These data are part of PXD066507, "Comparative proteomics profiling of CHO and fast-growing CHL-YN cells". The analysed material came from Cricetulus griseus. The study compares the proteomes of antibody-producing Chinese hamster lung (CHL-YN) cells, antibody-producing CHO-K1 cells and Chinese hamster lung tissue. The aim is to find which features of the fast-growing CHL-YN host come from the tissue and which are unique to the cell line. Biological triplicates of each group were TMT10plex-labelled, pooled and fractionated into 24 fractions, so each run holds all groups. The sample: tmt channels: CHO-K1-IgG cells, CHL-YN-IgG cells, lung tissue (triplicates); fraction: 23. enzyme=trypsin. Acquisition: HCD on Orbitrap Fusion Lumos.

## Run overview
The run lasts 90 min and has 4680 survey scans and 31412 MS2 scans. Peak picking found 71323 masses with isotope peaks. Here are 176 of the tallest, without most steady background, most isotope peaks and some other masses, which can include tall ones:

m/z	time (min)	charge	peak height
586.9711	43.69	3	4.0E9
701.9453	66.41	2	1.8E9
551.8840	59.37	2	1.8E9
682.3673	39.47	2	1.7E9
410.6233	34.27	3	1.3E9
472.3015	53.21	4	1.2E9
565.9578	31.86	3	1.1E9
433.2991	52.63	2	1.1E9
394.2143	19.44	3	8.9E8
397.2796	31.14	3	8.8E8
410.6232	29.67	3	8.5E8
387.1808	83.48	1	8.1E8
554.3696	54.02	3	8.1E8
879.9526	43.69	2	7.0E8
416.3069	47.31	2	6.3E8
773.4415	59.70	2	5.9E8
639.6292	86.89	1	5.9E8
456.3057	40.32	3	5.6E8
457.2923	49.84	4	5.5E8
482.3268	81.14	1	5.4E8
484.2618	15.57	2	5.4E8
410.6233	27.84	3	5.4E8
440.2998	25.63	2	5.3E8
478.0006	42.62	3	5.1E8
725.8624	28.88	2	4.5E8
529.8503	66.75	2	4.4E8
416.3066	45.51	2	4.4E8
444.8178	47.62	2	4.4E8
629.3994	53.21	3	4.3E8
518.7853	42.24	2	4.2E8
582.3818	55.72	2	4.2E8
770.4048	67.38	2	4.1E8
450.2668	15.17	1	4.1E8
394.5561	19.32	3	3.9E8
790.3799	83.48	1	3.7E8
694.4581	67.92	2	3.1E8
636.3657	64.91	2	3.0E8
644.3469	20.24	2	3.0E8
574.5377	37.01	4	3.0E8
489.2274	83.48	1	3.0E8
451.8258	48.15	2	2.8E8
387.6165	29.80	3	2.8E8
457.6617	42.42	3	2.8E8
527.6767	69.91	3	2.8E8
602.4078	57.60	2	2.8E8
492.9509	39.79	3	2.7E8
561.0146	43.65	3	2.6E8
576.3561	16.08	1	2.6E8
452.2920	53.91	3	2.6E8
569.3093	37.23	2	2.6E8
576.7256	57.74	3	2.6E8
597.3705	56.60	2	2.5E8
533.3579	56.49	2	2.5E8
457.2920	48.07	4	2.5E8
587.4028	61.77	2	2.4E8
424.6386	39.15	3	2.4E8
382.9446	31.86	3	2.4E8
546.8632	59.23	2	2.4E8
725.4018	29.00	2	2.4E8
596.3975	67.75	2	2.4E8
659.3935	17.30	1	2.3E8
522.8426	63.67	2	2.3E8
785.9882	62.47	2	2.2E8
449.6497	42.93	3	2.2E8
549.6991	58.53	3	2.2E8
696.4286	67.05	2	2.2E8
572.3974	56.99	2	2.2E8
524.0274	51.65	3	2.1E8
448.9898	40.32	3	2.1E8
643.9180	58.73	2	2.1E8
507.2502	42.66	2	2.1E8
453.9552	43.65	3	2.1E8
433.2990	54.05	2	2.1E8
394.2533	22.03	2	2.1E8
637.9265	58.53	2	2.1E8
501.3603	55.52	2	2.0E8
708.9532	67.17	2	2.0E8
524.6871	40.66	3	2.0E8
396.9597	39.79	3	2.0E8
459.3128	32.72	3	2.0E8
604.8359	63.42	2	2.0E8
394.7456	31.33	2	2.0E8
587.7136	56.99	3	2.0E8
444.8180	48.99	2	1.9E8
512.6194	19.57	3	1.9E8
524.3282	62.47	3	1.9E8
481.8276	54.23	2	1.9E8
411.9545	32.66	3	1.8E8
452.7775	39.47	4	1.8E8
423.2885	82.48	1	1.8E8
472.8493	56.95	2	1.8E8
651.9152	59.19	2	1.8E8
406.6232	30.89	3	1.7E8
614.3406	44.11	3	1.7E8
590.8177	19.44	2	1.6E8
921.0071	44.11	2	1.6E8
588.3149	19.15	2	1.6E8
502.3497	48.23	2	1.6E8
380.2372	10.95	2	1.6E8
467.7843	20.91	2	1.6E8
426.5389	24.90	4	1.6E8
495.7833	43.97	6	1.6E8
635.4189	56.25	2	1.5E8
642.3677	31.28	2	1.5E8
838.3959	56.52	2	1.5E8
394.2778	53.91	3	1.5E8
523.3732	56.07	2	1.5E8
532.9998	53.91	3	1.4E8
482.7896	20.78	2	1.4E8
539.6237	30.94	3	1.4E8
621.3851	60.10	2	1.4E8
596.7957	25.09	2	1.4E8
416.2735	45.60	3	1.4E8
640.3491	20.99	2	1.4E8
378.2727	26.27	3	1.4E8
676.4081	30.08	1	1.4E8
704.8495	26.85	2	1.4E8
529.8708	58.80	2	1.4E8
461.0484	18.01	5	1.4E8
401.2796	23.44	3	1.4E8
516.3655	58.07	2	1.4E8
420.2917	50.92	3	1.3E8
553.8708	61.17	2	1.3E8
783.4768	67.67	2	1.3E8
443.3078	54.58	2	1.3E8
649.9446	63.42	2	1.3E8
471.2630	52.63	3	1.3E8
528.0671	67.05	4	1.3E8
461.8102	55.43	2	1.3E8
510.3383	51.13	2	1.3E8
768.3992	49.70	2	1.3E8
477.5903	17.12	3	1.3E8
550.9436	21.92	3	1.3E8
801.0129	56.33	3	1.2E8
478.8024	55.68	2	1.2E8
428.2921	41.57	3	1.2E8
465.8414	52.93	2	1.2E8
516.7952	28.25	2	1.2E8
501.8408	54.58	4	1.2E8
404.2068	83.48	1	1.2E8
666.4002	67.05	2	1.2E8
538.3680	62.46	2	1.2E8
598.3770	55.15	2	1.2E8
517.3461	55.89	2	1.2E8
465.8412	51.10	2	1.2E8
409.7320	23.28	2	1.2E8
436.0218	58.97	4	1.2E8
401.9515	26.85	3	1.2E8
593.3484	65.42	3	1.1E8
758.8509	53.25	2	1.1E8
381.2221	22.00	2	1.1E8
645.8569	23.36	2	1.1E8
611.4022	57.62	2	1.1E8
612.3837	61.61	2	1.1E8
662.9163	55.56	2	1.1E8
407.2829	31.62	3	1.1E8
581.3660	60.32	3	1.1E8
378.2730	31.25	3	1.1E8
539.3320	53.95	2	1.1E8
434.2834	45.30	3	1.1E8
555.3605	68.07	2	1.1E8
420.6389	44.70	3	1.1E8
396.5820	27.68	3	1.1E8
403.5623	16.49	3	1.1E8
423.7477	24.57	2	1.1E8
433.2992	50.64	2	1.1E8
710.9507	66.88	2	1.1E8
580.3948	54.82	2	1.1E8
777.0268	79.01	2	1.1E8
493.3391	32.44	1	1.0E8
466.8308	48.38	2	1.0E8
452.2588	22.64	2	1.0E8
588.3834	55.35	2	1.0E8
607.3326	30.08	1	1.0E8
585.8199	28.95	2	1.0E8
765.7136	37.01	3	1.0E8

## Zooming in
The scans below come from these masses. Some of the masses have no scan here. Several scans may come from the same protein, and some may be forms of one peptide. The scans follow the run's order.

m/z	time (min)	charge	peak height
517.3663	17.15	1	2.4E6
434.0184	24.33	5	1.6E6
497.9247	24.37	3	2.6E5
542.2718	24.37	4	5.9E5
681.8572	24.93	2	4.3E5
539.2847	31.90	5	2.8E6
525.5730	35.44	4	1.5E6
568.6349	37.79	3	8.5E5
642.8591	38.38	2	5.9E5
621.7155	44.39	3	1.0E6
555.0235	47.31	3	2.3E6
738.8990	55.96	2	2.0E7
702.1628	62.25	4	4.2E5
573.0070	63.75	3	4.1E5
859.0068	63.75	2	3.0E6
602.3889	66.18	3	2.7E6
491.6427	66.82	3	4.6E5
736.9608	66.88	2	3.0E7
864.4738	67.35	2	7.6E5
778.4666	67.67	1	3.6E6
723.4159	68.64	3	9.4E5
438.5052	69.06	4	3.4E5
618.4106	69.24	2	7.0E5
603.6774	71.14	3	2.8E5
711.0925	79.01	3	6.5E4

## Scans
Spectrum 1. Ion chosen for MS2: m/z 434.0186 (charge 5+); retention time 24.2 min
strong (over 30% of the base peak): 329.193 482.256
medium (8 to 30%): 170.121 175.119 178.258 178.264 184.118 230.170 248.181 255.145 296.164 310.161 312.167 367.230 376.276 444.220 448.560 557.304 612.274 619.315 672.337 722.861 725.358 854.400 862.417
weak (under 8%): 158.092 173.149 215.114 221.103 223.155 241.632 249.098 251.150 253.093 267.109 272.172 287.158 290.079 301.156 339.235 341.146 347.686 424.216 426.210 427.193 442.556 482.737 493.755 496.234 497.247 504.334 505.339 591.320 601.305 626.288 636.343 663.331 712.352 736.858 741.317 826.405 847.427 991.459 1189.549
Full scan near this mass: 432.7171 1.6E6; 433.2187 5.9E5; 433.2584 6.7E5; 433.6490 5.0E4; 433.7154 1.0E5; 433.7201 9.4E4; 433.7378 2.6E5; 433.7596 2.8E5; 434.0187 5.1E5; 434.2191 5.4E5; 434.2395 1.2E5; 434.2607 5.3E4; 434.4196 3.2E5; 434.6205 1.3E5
Ranking: {"(tmt)-HDHLDRPQDEHLDGPR": 0.99}
From: Zinc finger CCCH domain-containing protein 13 isoform X3 (LOC100756984, A0A9J7GR08)
Peaks accounted for:
  158.09 y1-NH3
  175.12 y1
  184.12 b1++
  223.16 int HL-CO
  230.17 cleaved tag
  241.63 b2++
  249.10 int EH-H2O
  251.15 int HL
  253.09 int DH
  255.15 y2-NH3
  267.11 int EH
  272.17 y2
  301.16 b3-H2O++
  310.16 b3++
  312.17 y3-NH3
  329.19 y3
  339.24 a1
  341.15 int PQD
  347.69 y6++
  367.23 b1
  424.22 b5++
  426.21 y4-H2O
  427.19 y4-NH3
  444.22 y4
  448.56 b9+++
  482.26 b2
  493.76 b6-NH3++
  497.25 int DRPQ
  557.30 y5
  591.32 a3
  601.31 b3-H2O
  619.32 b3
  663.33 b9-H2O++
  672.34 b9++
  736.86 b10++
  847.43 b5

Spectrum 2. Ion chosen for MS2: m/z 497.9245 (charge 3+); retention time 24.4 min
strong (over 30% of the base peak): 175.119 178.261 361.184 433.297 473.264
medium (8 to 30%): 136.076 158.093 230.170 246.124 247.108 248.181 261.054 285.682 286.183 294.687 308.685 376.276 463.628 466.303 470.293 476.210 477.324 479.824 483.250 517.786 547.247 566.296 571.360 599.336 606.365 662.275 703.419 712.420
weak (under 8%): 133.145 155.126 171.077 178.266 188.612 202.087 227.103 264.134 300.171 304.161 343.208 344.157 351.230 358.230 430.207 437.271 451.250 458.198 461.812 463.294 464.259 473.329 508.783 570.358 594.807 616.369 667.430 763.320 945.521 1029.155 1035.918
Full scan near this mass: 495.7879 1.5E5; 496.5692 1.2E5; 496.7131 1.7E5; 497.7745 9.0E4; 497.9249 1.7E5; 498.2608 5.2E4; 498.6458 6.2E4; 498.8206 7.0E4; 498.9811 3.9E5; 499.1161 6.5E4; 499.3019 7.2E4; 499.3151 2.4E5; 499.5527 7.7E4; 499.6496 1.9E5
Ranking: {"(tmt)-RTELTDAN(deam)GER": 0.99}
From: Disco-interacting protein 2 homolog C isoform X2 (LOC100754252, A0A9J7JI53)
Peaks accounted for:
  158.09 y1-NH3
  175.12 y1
  230.17 cleaved tag
  300.17 b3-NH3++
  304.16 y2
  308.69 b3++
  344.16 y3-NH3
  361.18 y3
  458.20 y4-H2O
  464.26 b6-H2O++
  470.29 b2-NH3
  473.26 b6++
  476.21 y4
  508.78 b7++
  547.25 y5
  566.30 b8++
  594.81 b9++
  599.34 b3-NH3
  662.28 y6
  712.42 b4-NH3
  763.32 y7
  945.52 b6

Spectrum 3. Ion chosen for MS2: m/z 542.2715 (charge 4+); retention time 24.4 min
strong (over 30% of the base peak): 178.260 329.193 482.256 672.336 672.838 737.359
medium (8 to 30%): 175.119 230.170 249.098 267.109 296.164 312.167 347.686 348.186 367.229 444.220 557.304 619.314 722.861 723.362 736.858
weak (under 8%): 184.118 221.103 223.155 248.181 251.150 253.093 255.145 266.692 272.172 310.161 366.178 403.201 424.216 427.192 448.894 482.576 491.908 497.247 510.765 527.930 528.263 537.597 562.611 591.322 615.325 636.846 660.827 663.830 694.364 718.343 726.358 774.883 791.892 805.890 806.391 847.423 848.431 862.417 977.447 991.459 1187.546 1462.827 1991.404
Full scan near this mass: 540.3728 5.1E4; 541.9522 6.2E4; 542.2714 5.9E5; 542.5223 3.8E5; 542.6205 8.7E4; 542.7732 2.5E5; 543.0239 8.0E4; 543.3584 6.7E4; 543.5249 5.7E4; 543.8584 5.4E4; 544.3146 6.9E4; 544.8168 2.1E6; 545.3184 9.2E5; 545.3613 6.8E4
Same neutral mass as scan 1, in a different charge state and at about the same time. Recurring here: scan 1's b9++, b10++, y1, y2, y3, y4, y5 and y6++.
Ranking: {"(tmt)-HDHLDRPQDEHLDGPR": 0.99}
From: Zinc finger CCCH domain-containing protein 13 isoform X3 (LOC100756984, A0A9J7GR08)
Peaks accounted for:
  175.12 y1
  184.12 b1++
  223.16 int HL-CO
  230.17 cleaved tag
  249.10 int EH-H2O
  251.15 int HL
  253.09 int DH
  255.15 y2-NH3
  267.11 int EH
  272.17 y2
  310.16 b3++
  312.17 y3-NH3
  329.19 y3
  347.69 y6++
  366.18 int DHL
  367.23 b1
  403.20 y7-H2O++
  424.22 b5++
  427.19 y4-NH3
  444.22 y4
  482.26 b2
  497.25 int DRPQ
  557.30 y5
  591.32 a3
  619.31 b3
  663.83 b9-NH3++
  672.34 b9++
  672.84 b9++ 13C
  694.36 y6
  736.86 b10++
  737.36 b10++ 13C
  847.42 b5

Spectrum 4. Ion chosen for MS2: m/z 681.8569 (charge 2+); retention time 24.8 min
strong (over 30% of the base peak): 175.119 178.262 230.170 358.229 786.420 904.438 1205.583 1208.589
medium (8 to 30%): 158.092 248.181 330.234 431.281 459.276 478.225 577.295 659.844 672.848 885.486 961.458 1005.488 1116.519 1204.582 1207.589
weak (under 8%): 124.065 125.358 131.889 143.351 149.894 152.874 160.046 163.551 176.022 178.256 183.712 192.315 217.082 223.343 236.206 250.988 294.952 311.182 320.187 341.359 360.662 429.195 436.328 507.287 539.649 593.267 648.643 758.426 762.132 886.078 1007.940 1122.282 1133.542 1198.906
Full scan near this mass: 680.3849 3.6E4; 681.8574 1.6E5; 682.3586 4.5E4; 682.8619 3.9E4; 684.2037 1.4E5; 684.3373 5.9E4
Ranking: {"(tmt)-QTPTEVSSER": 0.75, "anything else": 0.25}
From: TSC22 domain family protein 1 (LOC100769471, A0A8C2LAS8), if the peptide is right
Peaks accounted for:
  158.09 y1-NH3
  175.12 y1
  230.17 cleaved tag
  330.23 a1
  358.23 b1
  429.20 int TPTE
  431.28 a2
  459.28 b2
  478.23 y4
  577.30 y5
  672.85 parent-H2O++
  758.43 a5
  786.42 b5
  885.49 b6
  904.44 y8
  1005.49 y9

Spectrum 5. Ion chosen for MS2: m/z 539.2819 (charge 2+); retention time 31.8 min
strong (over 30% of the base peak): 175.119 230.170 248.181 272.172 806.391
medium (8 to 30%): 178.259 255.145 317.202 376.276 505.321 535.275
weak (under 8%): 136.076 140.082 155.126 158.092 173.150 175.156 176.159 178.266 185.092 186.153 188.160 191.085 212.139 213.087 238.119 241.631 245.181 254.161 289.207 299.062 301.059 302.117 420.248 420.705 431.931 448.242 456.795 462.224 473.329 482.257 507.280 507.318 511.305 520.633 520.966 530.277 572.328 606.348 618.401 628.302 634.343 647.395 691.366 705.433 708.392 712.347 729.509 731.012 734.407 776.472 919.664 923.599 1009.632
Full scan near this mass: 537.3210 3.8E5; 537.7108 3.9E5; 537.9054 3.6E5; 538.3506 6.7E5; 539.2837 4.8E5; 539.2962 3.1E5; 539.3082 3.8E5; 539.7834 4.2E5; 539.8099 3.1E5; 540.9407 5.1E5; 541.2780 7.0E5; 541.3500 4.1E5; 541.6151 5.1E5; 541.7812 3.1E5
Ranking: {"(tmt)-SMSVGDPR": 0.95}
From: Probable ATP-dependent RNA helicase DHX34 (Dhx34, A0A9J7K1D9)
Peaks accounted for:
  158.09 y1-NH3
  175.12 y1
  185.09 int DP-CO
  213.09 int DP
  230.17 cleaved tag
  254.16 y2-H2O
  255.15 y2-NH3
  272.17 y2
  289.21 a1
  317.20 b1
  420.25 a2
  448.24 b2
  507.28 a3
  530.28 parent-H2O++
  535.28 b3
  606.35 a4
  634.34 b4
  691.37 b5
  806.39 b6

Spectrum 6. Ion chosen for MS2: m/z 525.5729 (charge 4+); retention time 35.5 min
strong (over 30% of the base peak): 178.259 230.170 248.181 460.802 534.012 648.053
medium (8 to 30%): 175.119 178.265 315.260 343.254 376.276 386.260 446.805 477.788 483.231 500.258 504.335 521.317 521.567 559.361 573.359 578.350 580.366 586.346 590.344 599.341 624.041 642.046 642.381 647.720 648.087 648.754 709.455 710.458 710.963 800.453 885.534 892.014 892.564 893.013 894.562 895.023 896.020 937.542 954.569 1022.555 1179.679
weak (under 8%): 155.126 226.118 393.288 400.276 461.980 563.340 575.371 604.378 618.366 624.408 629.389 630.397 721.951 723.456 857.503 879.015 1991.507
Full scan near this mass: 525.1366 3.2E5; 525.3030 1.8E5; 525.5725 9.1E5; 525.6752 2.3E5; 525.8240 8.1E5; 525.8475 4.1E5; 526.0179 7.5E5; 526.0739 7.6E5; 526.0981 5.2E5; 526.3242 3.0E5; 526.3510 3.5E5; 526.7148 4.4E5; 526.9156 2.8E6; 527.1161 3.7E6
Ranking: {"(tmt)-IGYK(tmt)PQPK(tmt)PNNR": 0.99}
From: Anaphase-promoting complex subunit CDC26 (Cdc26, G3HI04)
Peaks accounted for:
  175.12 y1
  230.17 cleaved tag
  315.26 a1
  343.25 b1
  400.28 b2
  460.80 b4++
  477.79 y6++
  483.23 y4-NH3
  500.26 y4
  521.32 parent-NH3++++
  521.57 parent-NH3++++ 13C
  534.01 b8+++
  563.34 b3
  573.36 b6++
  578.35 int GYK(tmt)
  586.35 y11+++
  590.34 y8++
  604.38 b10+++
  879.02 y11++
  937.54 y6-NH3
  954.57 y6
  1179.68 y8

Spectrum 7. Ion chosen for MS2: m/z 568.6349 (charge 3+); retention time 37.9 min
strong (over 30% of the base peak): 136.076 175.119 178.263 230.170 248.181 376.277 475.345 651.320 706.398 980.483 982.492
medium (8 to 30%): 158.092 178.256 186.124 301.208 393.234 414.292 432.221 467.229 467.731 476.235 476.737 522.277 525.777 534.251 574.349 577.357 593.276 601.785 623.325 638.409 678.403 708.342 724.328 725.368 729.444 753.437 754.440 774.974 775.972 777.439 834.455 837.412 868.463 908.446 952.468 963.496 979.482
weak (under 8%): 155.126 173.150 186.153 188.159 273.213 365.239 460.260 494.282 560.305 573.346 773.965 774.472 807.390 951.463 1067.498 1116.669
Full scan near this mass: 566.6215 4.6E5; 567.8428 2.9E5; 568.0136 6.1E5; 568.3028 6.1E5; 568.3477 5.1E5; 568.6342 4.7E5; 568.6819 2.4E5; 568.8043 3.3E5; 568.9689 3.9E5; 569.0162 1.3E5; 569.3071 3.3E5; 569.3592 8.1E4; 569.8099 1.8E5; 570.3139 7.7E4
Ranking: {"YEEGK(tmt)DDYVK(tmt)": 0.99}
From: Glutathione S-transferase (Gstp1, A0A8C2MT86)
Peaks accounted for:
  136.08 immonium Y
  230.17 cleaved tag
  376.28 y1
  467.23 b6-H2O++
  475.35 y2
  476.24 b6++
  638.41 y3
  706.40 y8++
  753.44 y4
  868.46 y5
  951.46 b6

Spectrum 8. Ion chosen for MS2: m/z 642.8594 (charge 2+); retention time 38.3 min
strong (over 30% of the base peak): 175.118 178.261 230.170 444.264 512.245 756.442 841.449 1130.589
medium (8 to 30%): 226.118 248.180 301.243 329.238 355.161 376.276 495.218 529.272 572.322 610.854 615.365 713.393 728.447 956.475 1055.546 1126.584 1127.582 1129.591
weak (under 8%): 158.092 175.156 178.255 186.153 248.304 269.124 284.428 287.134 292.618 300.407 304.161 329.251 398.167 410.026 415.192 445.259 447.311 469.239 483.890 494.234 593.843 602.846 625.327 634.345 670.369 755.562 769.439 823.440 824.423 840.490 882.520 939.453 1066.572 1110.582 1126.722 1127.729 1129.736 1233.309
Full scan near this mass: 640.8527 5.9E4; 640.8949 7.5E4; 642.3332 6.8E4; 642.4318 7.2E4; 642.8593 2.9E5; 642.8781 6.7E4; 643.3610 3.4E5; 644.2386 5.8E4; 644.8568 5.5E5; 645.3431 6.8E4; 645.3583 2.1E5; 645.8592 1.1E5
Ranking: {"(tmt)-VDQALPQER": 0.99}
From: Disco-interacting protein 2 homolog C isoform X2 (LOC100754252, A0A9J7JI53)
Peaks accounted for:
  158.09 y1-NH3
  175.12 y1
  226.12 int PQ
  230.17 cleaved tag
  287.13 y2-NH3
  301.24 a1
  304.16 y2
  329.24 b1
  355.16 int PQE
  415.19 y3-NH3
  444.26 b2
  512.25 y4-NH3
  529.27 y4
  572.32 b3
  625.33 y5-NH3
  634.35 parent-NH3++
  713.39 y6
  728.45 a5
  756.44 b5
  823.44 y7-H2O
  824.42 y7-NH3
  841.45 y7
  939.45 y8-NH3
  956.48 y8

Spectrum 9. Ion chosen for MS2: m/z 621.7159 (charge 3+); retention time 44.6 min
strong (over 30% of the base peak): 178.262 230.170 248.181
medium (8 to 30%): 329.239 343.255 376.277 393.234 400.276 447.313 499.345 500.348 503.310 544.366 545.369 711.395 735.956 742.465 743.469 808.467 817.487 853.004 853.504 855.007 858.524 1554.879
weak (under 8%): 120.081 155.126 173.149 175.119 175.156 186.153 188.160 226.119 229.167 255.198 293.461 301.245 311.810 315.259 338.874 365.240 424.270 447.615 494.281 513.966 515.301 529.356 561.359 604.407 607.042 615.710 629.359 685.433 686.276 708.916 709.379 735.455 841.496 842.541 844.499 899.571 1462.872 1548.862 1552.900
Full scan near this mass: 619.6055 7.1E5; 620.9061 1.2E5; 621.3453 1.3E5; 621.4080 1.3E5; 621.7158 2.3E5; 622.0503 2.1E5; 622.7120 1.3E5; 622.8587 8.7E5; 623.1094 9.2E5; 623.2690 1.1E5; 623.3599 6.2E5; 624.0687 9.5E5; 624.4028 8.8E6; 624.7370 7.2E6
Ranking: {"(tmt)-YTGPK(tmt)PSNLAK(tmt)": 0.98}
From: UDP-glucuronosyltransferase (LOC100755423, A0A8C2L8W6)
Peaks accounted for:
  230.17 cleaved tag
  365.24 a1
  376.28 y1
  393.23 b1
  447.31 y2
  494.28 b2
  503.31 b5++
  615.71 parent-H2O+++
  685.43 y9++
  708.92 b9++
  735.96 y10++
  841.50 y6-NH3
  858.52 y6

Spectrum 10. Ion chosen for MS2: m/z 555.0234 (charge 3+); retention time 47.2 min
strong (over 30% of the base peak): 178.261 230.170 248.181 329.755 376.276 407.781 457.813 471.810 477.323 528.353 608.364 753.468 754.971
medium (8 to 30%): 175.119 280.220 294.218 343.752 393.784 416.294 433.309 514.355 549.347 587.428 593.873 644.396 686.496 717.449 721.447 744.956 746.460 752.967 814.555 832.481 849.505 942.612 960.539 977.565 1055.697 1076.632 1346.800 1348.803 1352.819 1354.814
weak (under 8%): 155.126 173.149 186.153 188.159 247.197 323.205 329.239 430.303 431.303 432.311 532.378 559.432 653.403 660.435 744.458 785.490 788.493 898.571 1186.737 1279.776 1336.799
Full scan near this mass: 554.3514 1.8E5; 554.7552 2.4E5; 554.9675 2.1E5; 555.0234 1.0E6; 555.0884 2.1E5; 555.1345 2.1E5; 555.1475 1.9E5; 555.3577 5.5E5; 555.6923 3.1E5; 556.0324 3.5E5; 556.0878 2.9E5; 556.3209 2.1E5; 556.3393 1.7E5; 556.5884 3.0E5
Ranking: {"(tmt)-K(tmt)VQQLMTK(tmt)": 0.99}
From: Eukaryotic translation initiation factor 4 gamma 3 isoform X1 (Eif4g3, A0A9J7GP77)
Peaks accounted for:
  230.17 cleaved tag
  294.22 b1++
  343.75 b2++
  376.28 y1
  407.78 b3++
  471.81 b4++
  477.32 y2
  528.35 b5++
  549.35 parent-NH3+++
  559.43 a1
  587.43 b1
  593.87 b6++
  608.36 y3
  644.40 b7++
  686.50 b2
  721.45 y4
  814.56 b3
  832.48 y5-NH3
  849.51 y5
  942.61 b4
  960.54 y6-NH3
  977.57 y6
  1055.70 b5
  1076.63 y7
  1186.74 b6

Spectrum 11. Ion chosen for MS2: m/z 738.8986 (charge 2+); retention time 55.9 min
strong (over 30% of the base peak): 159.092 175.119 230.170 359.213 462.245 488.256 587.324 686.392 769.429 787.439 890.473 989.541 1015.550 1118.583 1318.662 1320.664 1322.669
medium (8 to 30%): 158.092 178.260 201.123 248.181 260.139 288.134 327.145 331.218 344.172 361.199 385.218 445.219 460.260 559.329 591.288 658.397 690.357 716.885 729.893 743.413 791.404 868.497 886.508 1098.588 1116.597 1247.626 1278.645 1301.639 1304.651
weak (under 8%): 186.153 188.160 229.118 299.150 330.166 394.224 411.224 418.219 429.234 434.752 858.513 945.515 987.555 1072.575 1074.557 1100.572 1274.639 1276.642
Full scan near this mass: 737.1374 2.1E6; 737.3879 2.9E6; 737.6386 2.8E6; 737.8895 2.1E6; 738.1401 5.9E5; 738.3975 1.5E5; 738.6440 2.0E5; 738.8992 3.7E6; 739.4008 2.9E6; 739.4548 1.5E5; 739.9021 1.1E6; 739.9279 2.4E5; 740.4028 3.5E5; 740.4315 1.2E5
Ranking: {"(tmt)-EEVVTVETWR": 0.99}
From: Glutathione S-transferase (Gstp1, A0A8C2MT86)
Peaks accounted for:
  158.09 y1-NH3
  159.09 immonium W
  175.12 y1
  201.12 int VT
  229.12 int EV
  230.17 cleaved tag
  260.14 int TW-CO
  288.13 int TW
  330.17 int TVE
  331.22 a1
  344.17 y2-NH3
  359.21 b1
  361.20 y2
  429.23 int EVVT
  445.22 y3-NH3
  460.26 a2
  462.25 y3
  488.26 b2
  559.33 a3
  587.32 b3
  591.29 y4
  658.40 a4
  686.39 b4
  690.36 y5
  729.89 parent-H2O++
  769.43 b5-H2O
  787.44 b5
  791.40 y6
  858.51 a6
  868.50 b6-H2O
  886.51 b6
  890.47 y7
  987.56 a7
  989.54 y8
  1015.55 b7
  1098.59 b8-H2O
  1100.57 y9-H2O
  1116.60 b8
  1118.58 y9

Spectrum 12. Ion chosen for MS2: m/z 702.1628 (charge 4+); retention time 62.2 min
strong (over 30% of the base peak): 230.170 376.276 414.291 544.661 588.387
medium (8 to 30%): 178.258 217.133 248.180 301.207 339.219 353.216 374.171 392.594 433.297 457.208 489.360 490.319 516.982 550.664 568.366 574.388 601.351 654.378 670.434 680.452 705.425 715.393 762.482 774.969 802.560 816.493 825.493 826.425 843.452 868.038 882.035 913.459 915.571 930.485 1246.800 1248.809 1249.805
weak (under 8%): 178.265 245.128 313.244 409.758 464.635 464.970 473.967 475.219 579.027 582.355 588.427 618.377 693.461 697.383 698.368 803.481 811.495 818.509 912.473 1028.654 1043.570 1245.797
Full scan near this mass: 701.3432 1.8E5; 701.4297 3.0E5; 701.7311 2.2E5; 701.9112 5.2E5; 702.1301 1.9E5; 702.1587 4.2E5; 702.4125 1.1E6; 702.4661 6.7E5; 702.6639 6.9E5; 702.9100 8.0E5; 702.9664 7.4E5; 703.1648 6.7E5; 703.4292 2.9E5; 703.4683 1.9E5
Ranking: {"(tmt)-ALPGHLK(tmt)PFETLLSQN(-nh3)QGGK(tmt)": 0.65, "(tmt)-ALPGHLK(tmt)PFETLLSQNQ(-nh3)GGK(tmt)": 0.10, "anything else": 0.25}
From: Glutathione S-transferase (Gstp1, A0A8C2MT86), if the peptide is right
Peaks accounted for, taking the likeliest candidate:
  217.13 int PF-CO
  230.17 cleaved tag
  245.13 int PF
  301.21 b1
  353.22 b5++
  374.17 int PFE
  376.28 y1
  392.59 b7+++
  409.76 b6++
  414.29 b2
  433.30 y2
  473.97 b9+++
  475.22 int PFET
  490.32 y3
  516.98 b10+++
  550.66 b11+++
  568.37 b4
  588.39 b7++
  601.35 y4-NH3
  618.38 y4
  698.37 y5-NH3
  705.43 b5
  715.39 y5
  762.48 int PGHLK(tmt)
  774.97 b10++
  816.49 b11-H2O++
  818.51 b6
  825.49 b11++
  826.43 y6-NH3
  843.45 y6
  882.04 b12++
  912.47 y7-H2O
  913.46 y7-NH3
  930.49 y7
  1043.57 y8

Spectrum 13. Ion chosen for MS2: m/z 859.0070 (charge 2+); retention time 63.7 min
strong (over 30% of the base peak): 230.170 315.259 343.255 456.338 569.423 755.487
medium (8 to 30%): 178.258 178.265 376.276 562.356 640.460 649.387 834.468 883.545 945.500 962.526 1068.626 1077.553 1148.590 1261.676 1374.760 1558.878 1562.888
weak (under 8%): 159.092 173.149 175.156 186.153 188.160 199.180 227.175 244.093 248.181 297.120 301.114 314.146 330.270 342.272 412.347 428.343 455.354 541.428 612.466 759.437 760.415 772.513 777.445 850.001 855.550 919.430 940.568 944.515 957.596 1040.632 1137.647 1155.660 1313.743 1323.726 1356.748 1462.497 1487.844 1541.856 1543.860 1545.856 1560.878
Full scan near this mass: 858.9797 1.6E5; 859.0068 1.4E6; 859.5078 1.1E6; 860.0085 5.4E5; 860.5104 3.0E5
Ranking: {"(tmt)-ILLADQGQSWK(tmt)": 0.99}
From: Glutathione S-transferase (Gstp1, A0A8C2MT86)
Peaks accounted for:
  159.09 immonium W
  199.18 int LL-CO
  227.18 int LL
  230.17 cleaved tag
  244.09 int DQ
  301.11 int DQG
  314.15 int QGQ
  315.26 a1
  343.26 b1
  376.28 y1
  428.34 a2
  456.34 b2
  541.43 a3
  562.36 y2
  569.42 b3
  612.47 a4
  640.46 b4
  649.39 y3
  755.49 b5
  759.44 y4-H2O
  760.42 y4-NH3
  777.45 y4
  834.47 y5
  850.00 parent-H2O++
  855.55 a6
  883.55 b6
  940.57 b7
  944.52 y6-H2O
  945.50 y6-NH3
  962.53 y6
  1040.63 a8
  1068.63 b8
  1077.55 y7
  1137.65 b9-H2O
  1148.59 y8
  1155.66 b9
  1261.68 y9
  1323.73 b10-H2O
  1356.75 y10-H2O
  1374.76 y10

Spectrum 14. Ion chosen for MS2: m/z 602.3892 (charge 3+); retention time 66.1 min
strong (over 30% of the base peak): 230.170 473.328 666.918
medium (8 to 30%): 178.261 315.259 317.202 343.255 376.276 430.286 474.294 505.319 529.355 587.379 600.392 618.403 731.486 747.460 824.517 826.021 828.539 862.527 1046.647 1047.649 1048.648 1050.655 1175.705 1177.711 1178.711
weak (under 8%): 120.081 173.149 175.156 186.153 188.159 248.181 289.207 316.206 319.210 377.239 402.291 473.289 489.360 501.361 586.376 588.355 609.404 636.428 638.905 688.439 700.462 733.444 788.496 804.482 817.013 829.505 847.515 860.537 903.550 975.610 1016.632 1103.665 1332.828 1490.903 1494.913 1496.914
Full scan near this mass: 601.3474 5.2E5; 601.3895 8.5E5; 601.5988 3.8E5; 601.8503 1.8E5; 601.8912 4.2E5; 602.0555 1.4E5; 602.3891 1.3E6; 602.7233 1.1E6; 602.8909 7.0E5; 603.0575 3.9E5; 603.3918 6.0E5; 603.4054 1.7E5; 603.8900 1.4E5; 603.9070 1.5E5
Ranking: {"(tmt)-SLVAFLK(tmt)DPK(tmt)": 0.99}
From: Protein disulfide-isomerase A5 (H671_4g11747, A0A061I5T5)
Peaks accounted for:
  120.08 immonium F
  230.17 cleaved tag
  289.21 a1
  317.20 b1
  376.28 y1
  402.29 a2
  430.29 b2
  473.33 y2
  501.36 a3
  529.36 b3
  586.38 int LK(tmt)D
  588.36 y3
  600.39 b4
  609.40 b7++
  638.91 y7++
  666.92 b8++
  688.44 y8++
  733.44 int FLK(tmt)D
  747.46 b5
  860.54 b6
  1332.83 b8

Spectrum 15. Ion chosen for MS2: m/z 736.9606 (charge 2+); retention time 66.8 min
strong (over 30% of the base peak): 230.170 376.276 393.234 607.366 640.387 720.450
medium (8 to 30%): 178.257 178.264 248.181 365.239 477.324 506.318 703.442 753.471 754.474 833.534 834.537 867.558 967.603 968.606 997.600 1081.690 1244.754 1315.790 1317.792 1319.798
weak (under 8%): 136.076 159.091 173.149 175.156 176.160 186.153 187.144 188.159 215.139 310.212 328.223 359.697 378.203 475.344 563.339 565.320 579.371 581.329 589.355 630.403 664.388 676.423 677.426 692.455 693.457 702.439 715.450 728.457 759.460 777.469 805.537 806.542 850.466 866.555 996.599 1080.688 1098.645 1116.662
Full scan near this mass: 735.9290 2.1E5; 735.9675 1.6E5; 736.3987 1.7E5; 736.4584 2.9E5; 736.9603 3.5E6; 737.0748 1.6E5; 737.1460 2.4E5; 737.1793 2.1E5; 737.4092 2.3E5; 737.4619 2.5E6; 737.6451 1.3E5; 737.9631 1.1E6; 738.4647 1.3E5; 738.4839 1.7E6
Ranking: {"(tmt)-YITLIYTK(tmt)": 0.99}
From: Glutathione S-transferase (Gstp1, A0A8C2MT86)
Peaks accounted for:
  136.08 immonium Y
  187.14 int IT-CO
  215.14 int IT
  230.17 cleaved tag
  310.21 int ITL-H2O
  328.22 int ITL
  365.24 a1
  376.28 y1
  378.20 int IYT
  393.23 b1
  477.32 y2
  506.32 b2
  579.37 a3
  589.36 b3-H2O
  607.37 b3
  640.39 y3
  692.46 a4
  702.44 b4-H2O
  720.45 b4
  753.47 y4
  805.54 a5
  833.53 b5
  866.56 y5
  967.60 y6
  968.61 a6
  996.60 b6
  1080.69 y7

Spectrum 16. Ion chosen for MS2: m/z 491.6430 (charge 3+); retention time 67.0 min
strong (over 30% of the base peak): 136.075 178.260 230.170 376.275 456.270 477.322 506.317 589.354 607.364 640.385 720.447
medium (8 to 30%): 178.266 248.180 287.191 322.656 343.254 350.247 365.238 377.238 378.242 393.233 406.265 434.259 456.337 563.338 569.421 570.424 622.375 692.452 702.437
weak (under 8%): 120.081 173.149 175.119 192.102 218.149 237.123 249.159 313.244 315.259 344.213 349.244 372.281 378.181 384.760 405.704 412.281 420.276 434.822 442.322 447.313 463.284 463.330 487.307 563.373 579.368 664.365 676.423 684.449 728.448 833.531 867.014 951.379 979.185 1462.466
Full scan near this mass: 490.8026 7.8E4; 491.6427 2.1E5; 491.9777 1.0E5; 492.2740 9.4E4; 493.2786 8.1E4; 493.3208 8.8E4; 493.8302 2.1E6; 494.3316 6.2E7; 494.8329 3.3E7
The same neutral mass as scan 15, in a different charge state and at about the same time. Recurring here: scan 15's b1, b2, b3, b4, b5, y1, y2 and y3.
Ranking: {"(tmt)-YITLIYTK(tmt)": 0.99}
From: Glutathione S-transferase (Gstp1, A0A8C2MT86)
Peaks accounted for:
  136.08 immonium Y
  230.17 cleaved tag
  365.24 a1
  376.28 y1
  377.24 y4++
  393.23 b1
  477.32 y2
  506.32 b2
  579.37 a3
  589.35 b3-H2O
  607.36 b3
  622.38 y3-H2O
  640.39 y3
  692.45 a4
  702.44 b4-H2O
  720.45 b4
  833.53 b5

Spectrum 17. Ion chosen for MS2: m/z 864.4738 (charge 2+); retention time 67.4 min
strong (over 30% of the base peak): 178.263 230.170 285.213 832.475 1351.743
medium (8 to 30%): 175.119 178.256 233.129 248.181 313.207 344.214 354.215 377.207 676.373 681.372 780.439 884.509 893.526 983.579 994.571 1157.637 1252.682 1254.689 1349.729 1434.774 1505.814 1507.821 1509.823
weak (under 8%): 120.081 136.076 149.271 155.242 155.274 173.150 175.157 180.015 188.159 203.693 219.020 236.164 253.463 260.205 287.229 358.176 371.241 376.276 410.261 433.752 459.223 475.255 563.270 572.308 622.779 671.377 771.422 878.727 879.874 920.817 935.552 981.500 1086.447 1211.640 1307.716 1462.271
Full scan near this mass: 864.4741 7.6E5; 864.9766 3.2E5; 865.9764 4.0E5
Ranking: {"(tmt)-M(ox)PPYTIVYFPVR": 0.99}
From: Glutathione S-transferase (Gstp1, A0A8C2MT86)
Peaks accounted for:
  120.08 immonium F
  136.08 immonium Y
  175.12 y1
  230.17 cleaved tag
  354.22 y3-NH3
  358.18 int PPY
  371.24 y3
  377.21 b1
  410.26 b2-CH4SO
  459.22 int PPYT
  475.26 int PYTI
  572.31 int PPYTI
  671.38 int PPYTIV
  676.37 y11++
  681.37 y5
  771.42 b5-CH4SO
  780.44 y6
  832.48 parent-CH4SO++
  884.51 b6-CH4SO
  893.53 y7
  983.58 b7-CH4SO
  994.57 y8
  1157.64 y9
  1254.69 y10
  1351.74 y11

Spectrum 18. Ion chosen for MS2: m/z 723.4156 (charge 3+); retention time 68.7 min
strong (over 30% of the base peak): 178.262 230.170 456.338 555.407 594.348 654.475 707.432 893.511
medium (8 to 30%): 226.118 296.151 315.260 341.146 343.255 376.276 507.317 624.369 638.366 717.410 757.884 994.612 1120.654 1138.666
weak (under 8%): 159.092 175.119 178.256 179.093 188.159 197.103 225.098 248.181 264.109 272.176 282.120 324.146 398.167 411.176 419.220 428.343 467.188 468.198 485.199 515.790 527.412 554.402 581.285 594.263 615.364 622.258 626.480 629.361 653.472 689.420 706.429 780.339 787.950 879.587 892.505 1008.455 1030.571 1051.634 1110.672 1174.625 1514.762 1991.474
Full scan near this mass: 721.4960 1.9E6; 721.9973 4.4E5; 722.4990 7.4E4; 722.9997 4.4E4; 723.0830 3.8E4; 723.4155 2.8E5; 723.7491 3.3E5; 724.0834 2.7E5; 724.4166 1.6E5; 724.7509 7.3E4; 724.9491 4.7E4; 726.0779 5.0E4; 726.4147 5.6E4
Ranking: {"(tmt)-LLVVPQDGSHWLSMK(tmt)": 0.99}
From: UDP-glucuronosyltransferase (LOC100755423, A0A8C2L8W6)
Peaks accounted for:
  159.09 immonium W
  197.10 int SH-CO
  225.10 int SH
  226.12 int PQ
  230.17 cleaved tag
  264.11 int GSH-H2O
  282.12 int GSH
  296.15 int HW-CO
  315.26 a1
  324.15 int HW
  341.15 int PQD
  343.26 b1
  376.28 y1
  398.17 int PQDG
  411.18 int SHW
  428.34 a2
  456.34 b2
  468.20 int GSHW
  485.20 int PQDGS
  507.32 y2
  515.79 y6++
  527.41 a3
  555.41 b3
  594.35 y3
  622.26 int PQDGSH
  626.48 a4
  629.36 b10-H2O++
  638.37 b10++
  654.48 b4
  689.42 y4-H2O
  707.43 y4
  717.41 parent-H2O+++
  757.88 y11++
  787.95 b12++
  879.59 b6
  893.51 y5
  994.61 b7
  1030.57 y6
  1051.63 b8
  1110.67 a9
  1120.65 b9-H2O
  1138.67 b9
  1174.63 y8
  1514.76 y11

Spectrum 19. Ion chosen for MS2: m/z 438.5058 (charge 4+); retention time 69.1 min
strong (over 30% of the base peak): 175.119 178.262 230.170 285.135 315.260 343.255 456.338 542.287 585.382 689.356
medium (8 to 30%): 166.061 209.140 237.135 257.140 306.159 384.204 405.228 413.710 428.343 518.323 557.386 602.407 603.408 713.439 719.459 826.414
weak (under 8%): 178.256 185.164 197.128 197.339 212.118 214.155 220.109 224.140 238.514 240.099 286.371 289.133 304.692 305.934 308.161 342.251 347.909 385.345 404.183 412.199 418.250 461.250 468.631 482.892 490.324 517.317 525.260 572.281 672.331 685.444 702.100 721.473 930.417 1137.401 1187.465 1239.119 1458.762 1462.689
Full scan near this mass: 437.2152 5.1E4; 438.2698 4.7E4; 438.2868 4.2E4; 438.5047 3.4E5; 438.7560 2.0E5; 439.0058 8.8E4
Ranking: {"(tmt)-LLEQLVHFHVMR": 0.99}
From: Proteasome (prosome, macropain) assembly chaperone 4 (Psmg4, G3GZ09)
Peaks accounted for:
  175.12 y1
  209.14 int VH-CO
  230.17 cleaved tag
  237.14 int VH
  257.14 int HF-CO
  285.14 int HF
  289.13 y2-NH3
  306.16 y2
  315.26 a1
  343.26 b1
  384.20 int VHF
  405.23 y3
  413.71 y6++
  428.34 a2
  456.34 b2
  525.26 y4-NH3
  542.29 y4
  557.39 a3
  585.38 b3
  672.33 y5-NH3
  685.44 a4
  689.36 y5
  713.44 b4
  826.41 y6

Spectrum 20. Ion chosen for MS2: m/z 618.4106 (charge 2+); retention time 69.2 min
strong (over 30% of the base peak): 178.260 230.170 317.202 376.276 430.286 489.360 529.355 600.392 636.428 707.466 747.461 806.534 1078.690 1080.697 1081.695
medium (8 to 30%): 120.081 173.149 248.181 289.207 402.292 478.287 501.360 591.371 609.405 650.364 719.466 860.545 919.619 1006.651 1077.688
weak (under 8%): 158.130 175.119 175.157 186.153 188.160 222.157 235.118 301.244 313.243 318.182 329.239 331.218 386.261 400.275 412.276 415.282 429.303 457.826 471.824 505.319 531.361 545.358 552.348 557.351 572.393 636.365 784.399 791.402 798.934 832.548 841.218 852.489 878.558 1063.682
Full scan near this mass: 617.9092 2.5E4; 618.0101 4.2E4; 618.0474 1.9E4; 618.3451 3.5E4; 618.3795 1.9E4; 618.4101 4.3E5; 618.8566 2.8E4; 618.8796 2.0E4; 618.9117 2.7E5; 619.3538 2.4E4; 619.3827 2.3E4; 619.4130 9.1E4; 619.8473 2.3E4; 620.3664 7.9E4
Against scan 14, this peptide measures about 569.34 Da lighter. Recurring here: scan 14's b1, b2, b3, b4, b5, b6 and y1.
Ranking: {"(tmt)-SLVAFLK(tmt)": 0.99}
From: Protein disulfide-isomerase A5 (H671_4g11747, A0A061I5T5)
Peaks accounted for:
  120.08 immonium F
  230.17 cleaved tag
  289.21 a1
  317.20 b1
  318.18 int VAF
  376.28 y1
  402.29 a2
  412.28 b2-H2O
  430.29 b2
  489.36 y2
  501.36 a3
  529.36 b3
  572.39 a4
  600.39 b4
  609.41 parent-H2O++
  636.43 y3
  707.47 y4
  719.47 a5
  747.46 b5
  806.53 y5
  832.55 a6
  860.55 b6
  919.62 y6

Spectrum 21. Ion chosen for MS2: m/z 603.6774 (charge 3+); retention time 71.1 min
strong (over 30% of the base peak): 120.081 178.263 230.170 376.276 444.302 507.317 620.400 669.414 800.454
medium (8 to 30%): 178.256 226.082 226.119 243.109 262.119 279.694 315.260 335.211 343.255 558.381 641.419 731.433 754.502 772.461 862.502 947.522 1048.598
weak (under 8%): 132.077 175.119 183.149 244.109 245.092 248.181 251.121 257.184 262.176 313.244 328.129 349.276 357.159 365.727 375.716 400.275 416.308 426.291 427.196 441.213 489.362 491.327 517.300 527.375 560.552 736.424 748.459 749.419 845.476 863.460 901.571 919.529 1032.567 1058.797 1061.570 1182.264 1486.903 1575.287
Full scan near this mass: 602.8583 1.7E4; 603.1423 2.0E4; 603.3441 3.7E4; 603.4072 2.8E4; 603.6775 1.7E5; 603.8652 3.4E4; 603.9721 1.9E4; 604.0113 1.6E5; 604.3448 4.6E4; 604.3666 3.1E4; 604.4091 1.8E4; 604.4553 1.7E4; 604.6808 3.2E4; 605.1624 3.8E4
Ranking: {"(tmt)-LTPQMFNQLMK(tmt)": 0.99}
From: Eukaryotic translation initiation factor 4 gamma 3 isoform X1 (Eif4g3, A0A9J7GP77)
Peaks accounted for:
  120.08 immonium F
  226.12 int PQ
  230.17 cleaved tag
  243.11 int NQ
  262.12 int FN
  315.26 a1
  343.26 b1
  357.16 int PQM
  376.28 y1
  416.31 a2
  426.29 b2-H2O
  444.30 b2
  507.32 y2
  620.40 y3
  641.42 a4
  669.41 b4
  731.43 y4-NH3
  748.46 y4
  772.46 a5
  800.45 b5
  845.48 y5-NH3
  862.50 y5
  919.53 a6
  947.52 b6
  1061.57 b7

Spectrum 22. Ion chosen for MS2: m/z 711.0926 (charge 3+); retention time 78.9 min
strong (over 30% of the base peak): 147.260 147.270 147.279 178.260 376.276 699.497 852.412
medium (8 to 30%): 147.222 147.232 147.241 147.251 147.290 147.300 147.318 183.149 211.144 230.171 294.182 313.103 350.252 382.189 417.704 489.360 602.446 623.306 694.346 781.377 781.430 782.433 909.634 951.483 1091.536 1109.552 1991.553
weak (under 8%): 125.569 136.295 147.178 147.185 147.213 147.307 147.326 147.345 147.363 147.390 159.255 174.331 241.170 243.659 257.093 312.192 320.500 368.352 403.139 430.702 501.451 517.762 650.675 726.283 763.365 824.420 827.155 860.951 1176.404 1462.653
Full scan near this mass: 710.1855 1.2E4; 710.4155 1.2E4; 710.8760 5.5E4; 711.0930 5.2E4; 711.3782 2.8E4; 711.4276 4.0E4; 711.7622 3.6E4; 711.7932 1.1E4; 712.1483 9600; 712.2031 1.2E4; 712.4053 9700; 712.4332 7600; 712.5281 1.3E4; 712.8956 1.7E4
Ranking: {"(tmt)-FMDASAVTGIPLPLIK(tmt)": 0.99}
From: Cyclin-dependent kinase 2 (CDK2, O55076)
Peaks accounted for:
  230.17 cleaved tag
  350.25 y4++
  376.28 y1
  489.36 y2
  602.45 y3
  623.31 b3
  694.35 b4
  699.50 y4
  763.37 b5-H2O
  781.38 b5
  824.42 a6
  852.41 b6
  909.63 y6
  951.48 b7
  1091.54 b9-H2O
  1109.55 b9

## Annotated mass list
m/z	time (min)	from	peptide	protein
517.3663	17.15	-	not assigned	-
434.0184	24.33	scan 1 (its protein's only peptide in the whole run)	(tmt)-HDHLDRPQDEHLDGPR	Zinc finger CCCH domain-containing protein 13 isoform X3 (A0A9J7GR08) (rests on one peptide)
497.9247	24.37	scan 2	(tmt)-RTELTDAN(deam)GER	Disco-interacting protein 2 homolog C isoform X2 (A0A9J7JI53)
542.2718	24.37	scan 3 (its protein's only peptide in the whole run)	(tmt)-HDHLDRPQDEHLDGPR	Zinc finger CCCH domain-containing protein 13 isoform X3 (A0A9J7GR08) (rests on one peptide)
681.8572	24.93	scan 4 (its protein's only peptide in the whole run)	(tmt)-QTPTEVSSER (uncertain)	TSC22 domain family protein 1 (A0A8C2LAS8), if the peptide is right (rests on one peptide)
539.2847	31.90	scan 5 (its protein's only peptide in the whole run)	(tmt)-SMSVGDPR	Dhx34 (rests on one peptide)
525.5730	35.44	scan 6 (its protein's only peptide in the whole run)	(tmt)-IGYK(tmt)PQPK(tmt)PNNR	Cdc26 (rests on one peptide)
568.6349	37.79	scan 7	YEEGK(tmt)DDYVK(tmt)	Gstp1
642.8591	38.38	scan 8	(tmt)-VDQALPQER	Disco-interacting protein 2 homolog C isoform X2 (A0A9J7JI53)
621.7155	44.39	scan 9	(tmt)-YTGPK(tmt)PSNLAK(tmt)	UDP-glucuronosyltransferase (A0A8C2L8W6)
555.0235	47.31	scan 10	(tmt)-K(tmt)VQQLMTK(tmt)	Eif4g3
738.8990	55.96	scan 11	(tmt)-EEVVTVETWR	Gstp1
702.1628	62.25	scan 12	(tmt)-ALPGHLK(tmt)PFETLLSQN(-nh3)QGGK(tmt) (uncertain)	Gstp1, if the peptide is right
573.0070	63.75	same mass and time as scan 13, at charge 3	(tmt)-ILLADQGQSWK(tmt)	Gstp1
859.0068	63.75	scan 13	(tmt)-ILLADQGQSWK(tmt)	Gstp1
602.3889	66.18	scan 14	(tmt)-SLVAFLK(tmt)DPK(tmt)	Protein disulfide-isomerase A5 (A0A061I5T5)
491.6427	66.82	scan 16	(tmt)-YITLIYTK(tmt)	Gstp1
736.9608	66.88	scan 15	(tmt)-YITLIYTK(tmt)	Gstp1
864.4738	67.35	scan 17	(tmt)-M(ox)PPYTIVYFPVR	Gstp1
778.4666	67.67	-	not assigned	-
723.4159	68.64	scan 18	(tmt)-LLVVPQDGSHWLSMK(tmt)	UDP-glucuronosyltransferase (A0A8C2L8W6)
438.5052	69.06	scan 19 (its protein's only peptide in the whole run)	(tmt)-LLEQLVHFHVMR	Psmg4 (rests on one peptide)
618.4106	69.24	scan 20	(tmt)-SLVAFLK(tmt)	Protein disulfide-isomerase A5 (A0A061I5T5)
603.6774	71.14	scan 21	(tmt)-LTPQMFNQLMK(tmt)	Eif4g3
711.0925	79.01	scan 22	(tmt)-FMDASAVTGIPLPLIK(tmt)	CDK2

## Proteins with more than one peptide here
- Scans 2 and 8: 2 peptides of Disco-interacting protein 2 homolog C isoform X2 (LOC100754252, A0A9J7JI53). These scans cover residues 110-118 and 1483-1493 of its 1616 residues.
- Scans 7, 11, 13, 15, 16 and 17: 5 peptides of Glutathione S-transferase (Gstp1, A0A8C2MT86). These scans cover residues 1-12, 20-40 and 104-121 of its 210 residues. Scan 12 may belong here too.
- Scans 9 and 18: 2 peptides of UDP-glucuronosyltransferase (LOC100755423, A0A8C2L8W6). These scans cover residues 31-45 and 337-347 of its 533 residues.
- Scans 10 and 21: 2 peptides of Eukaryotic translation initiation factor 4 gamma 3 isoform X1 (Eif4g3, A0A9J7GP77). These scans cover residues 808-818 and 1056-1063 of its 1627 residues.
- Scans 14 and 20: 2 peptides of Protein disulfide-isomerase A5 (H671_4g11747, A0A061I5T5). These scans cover residues 188-197 of its 577 residues.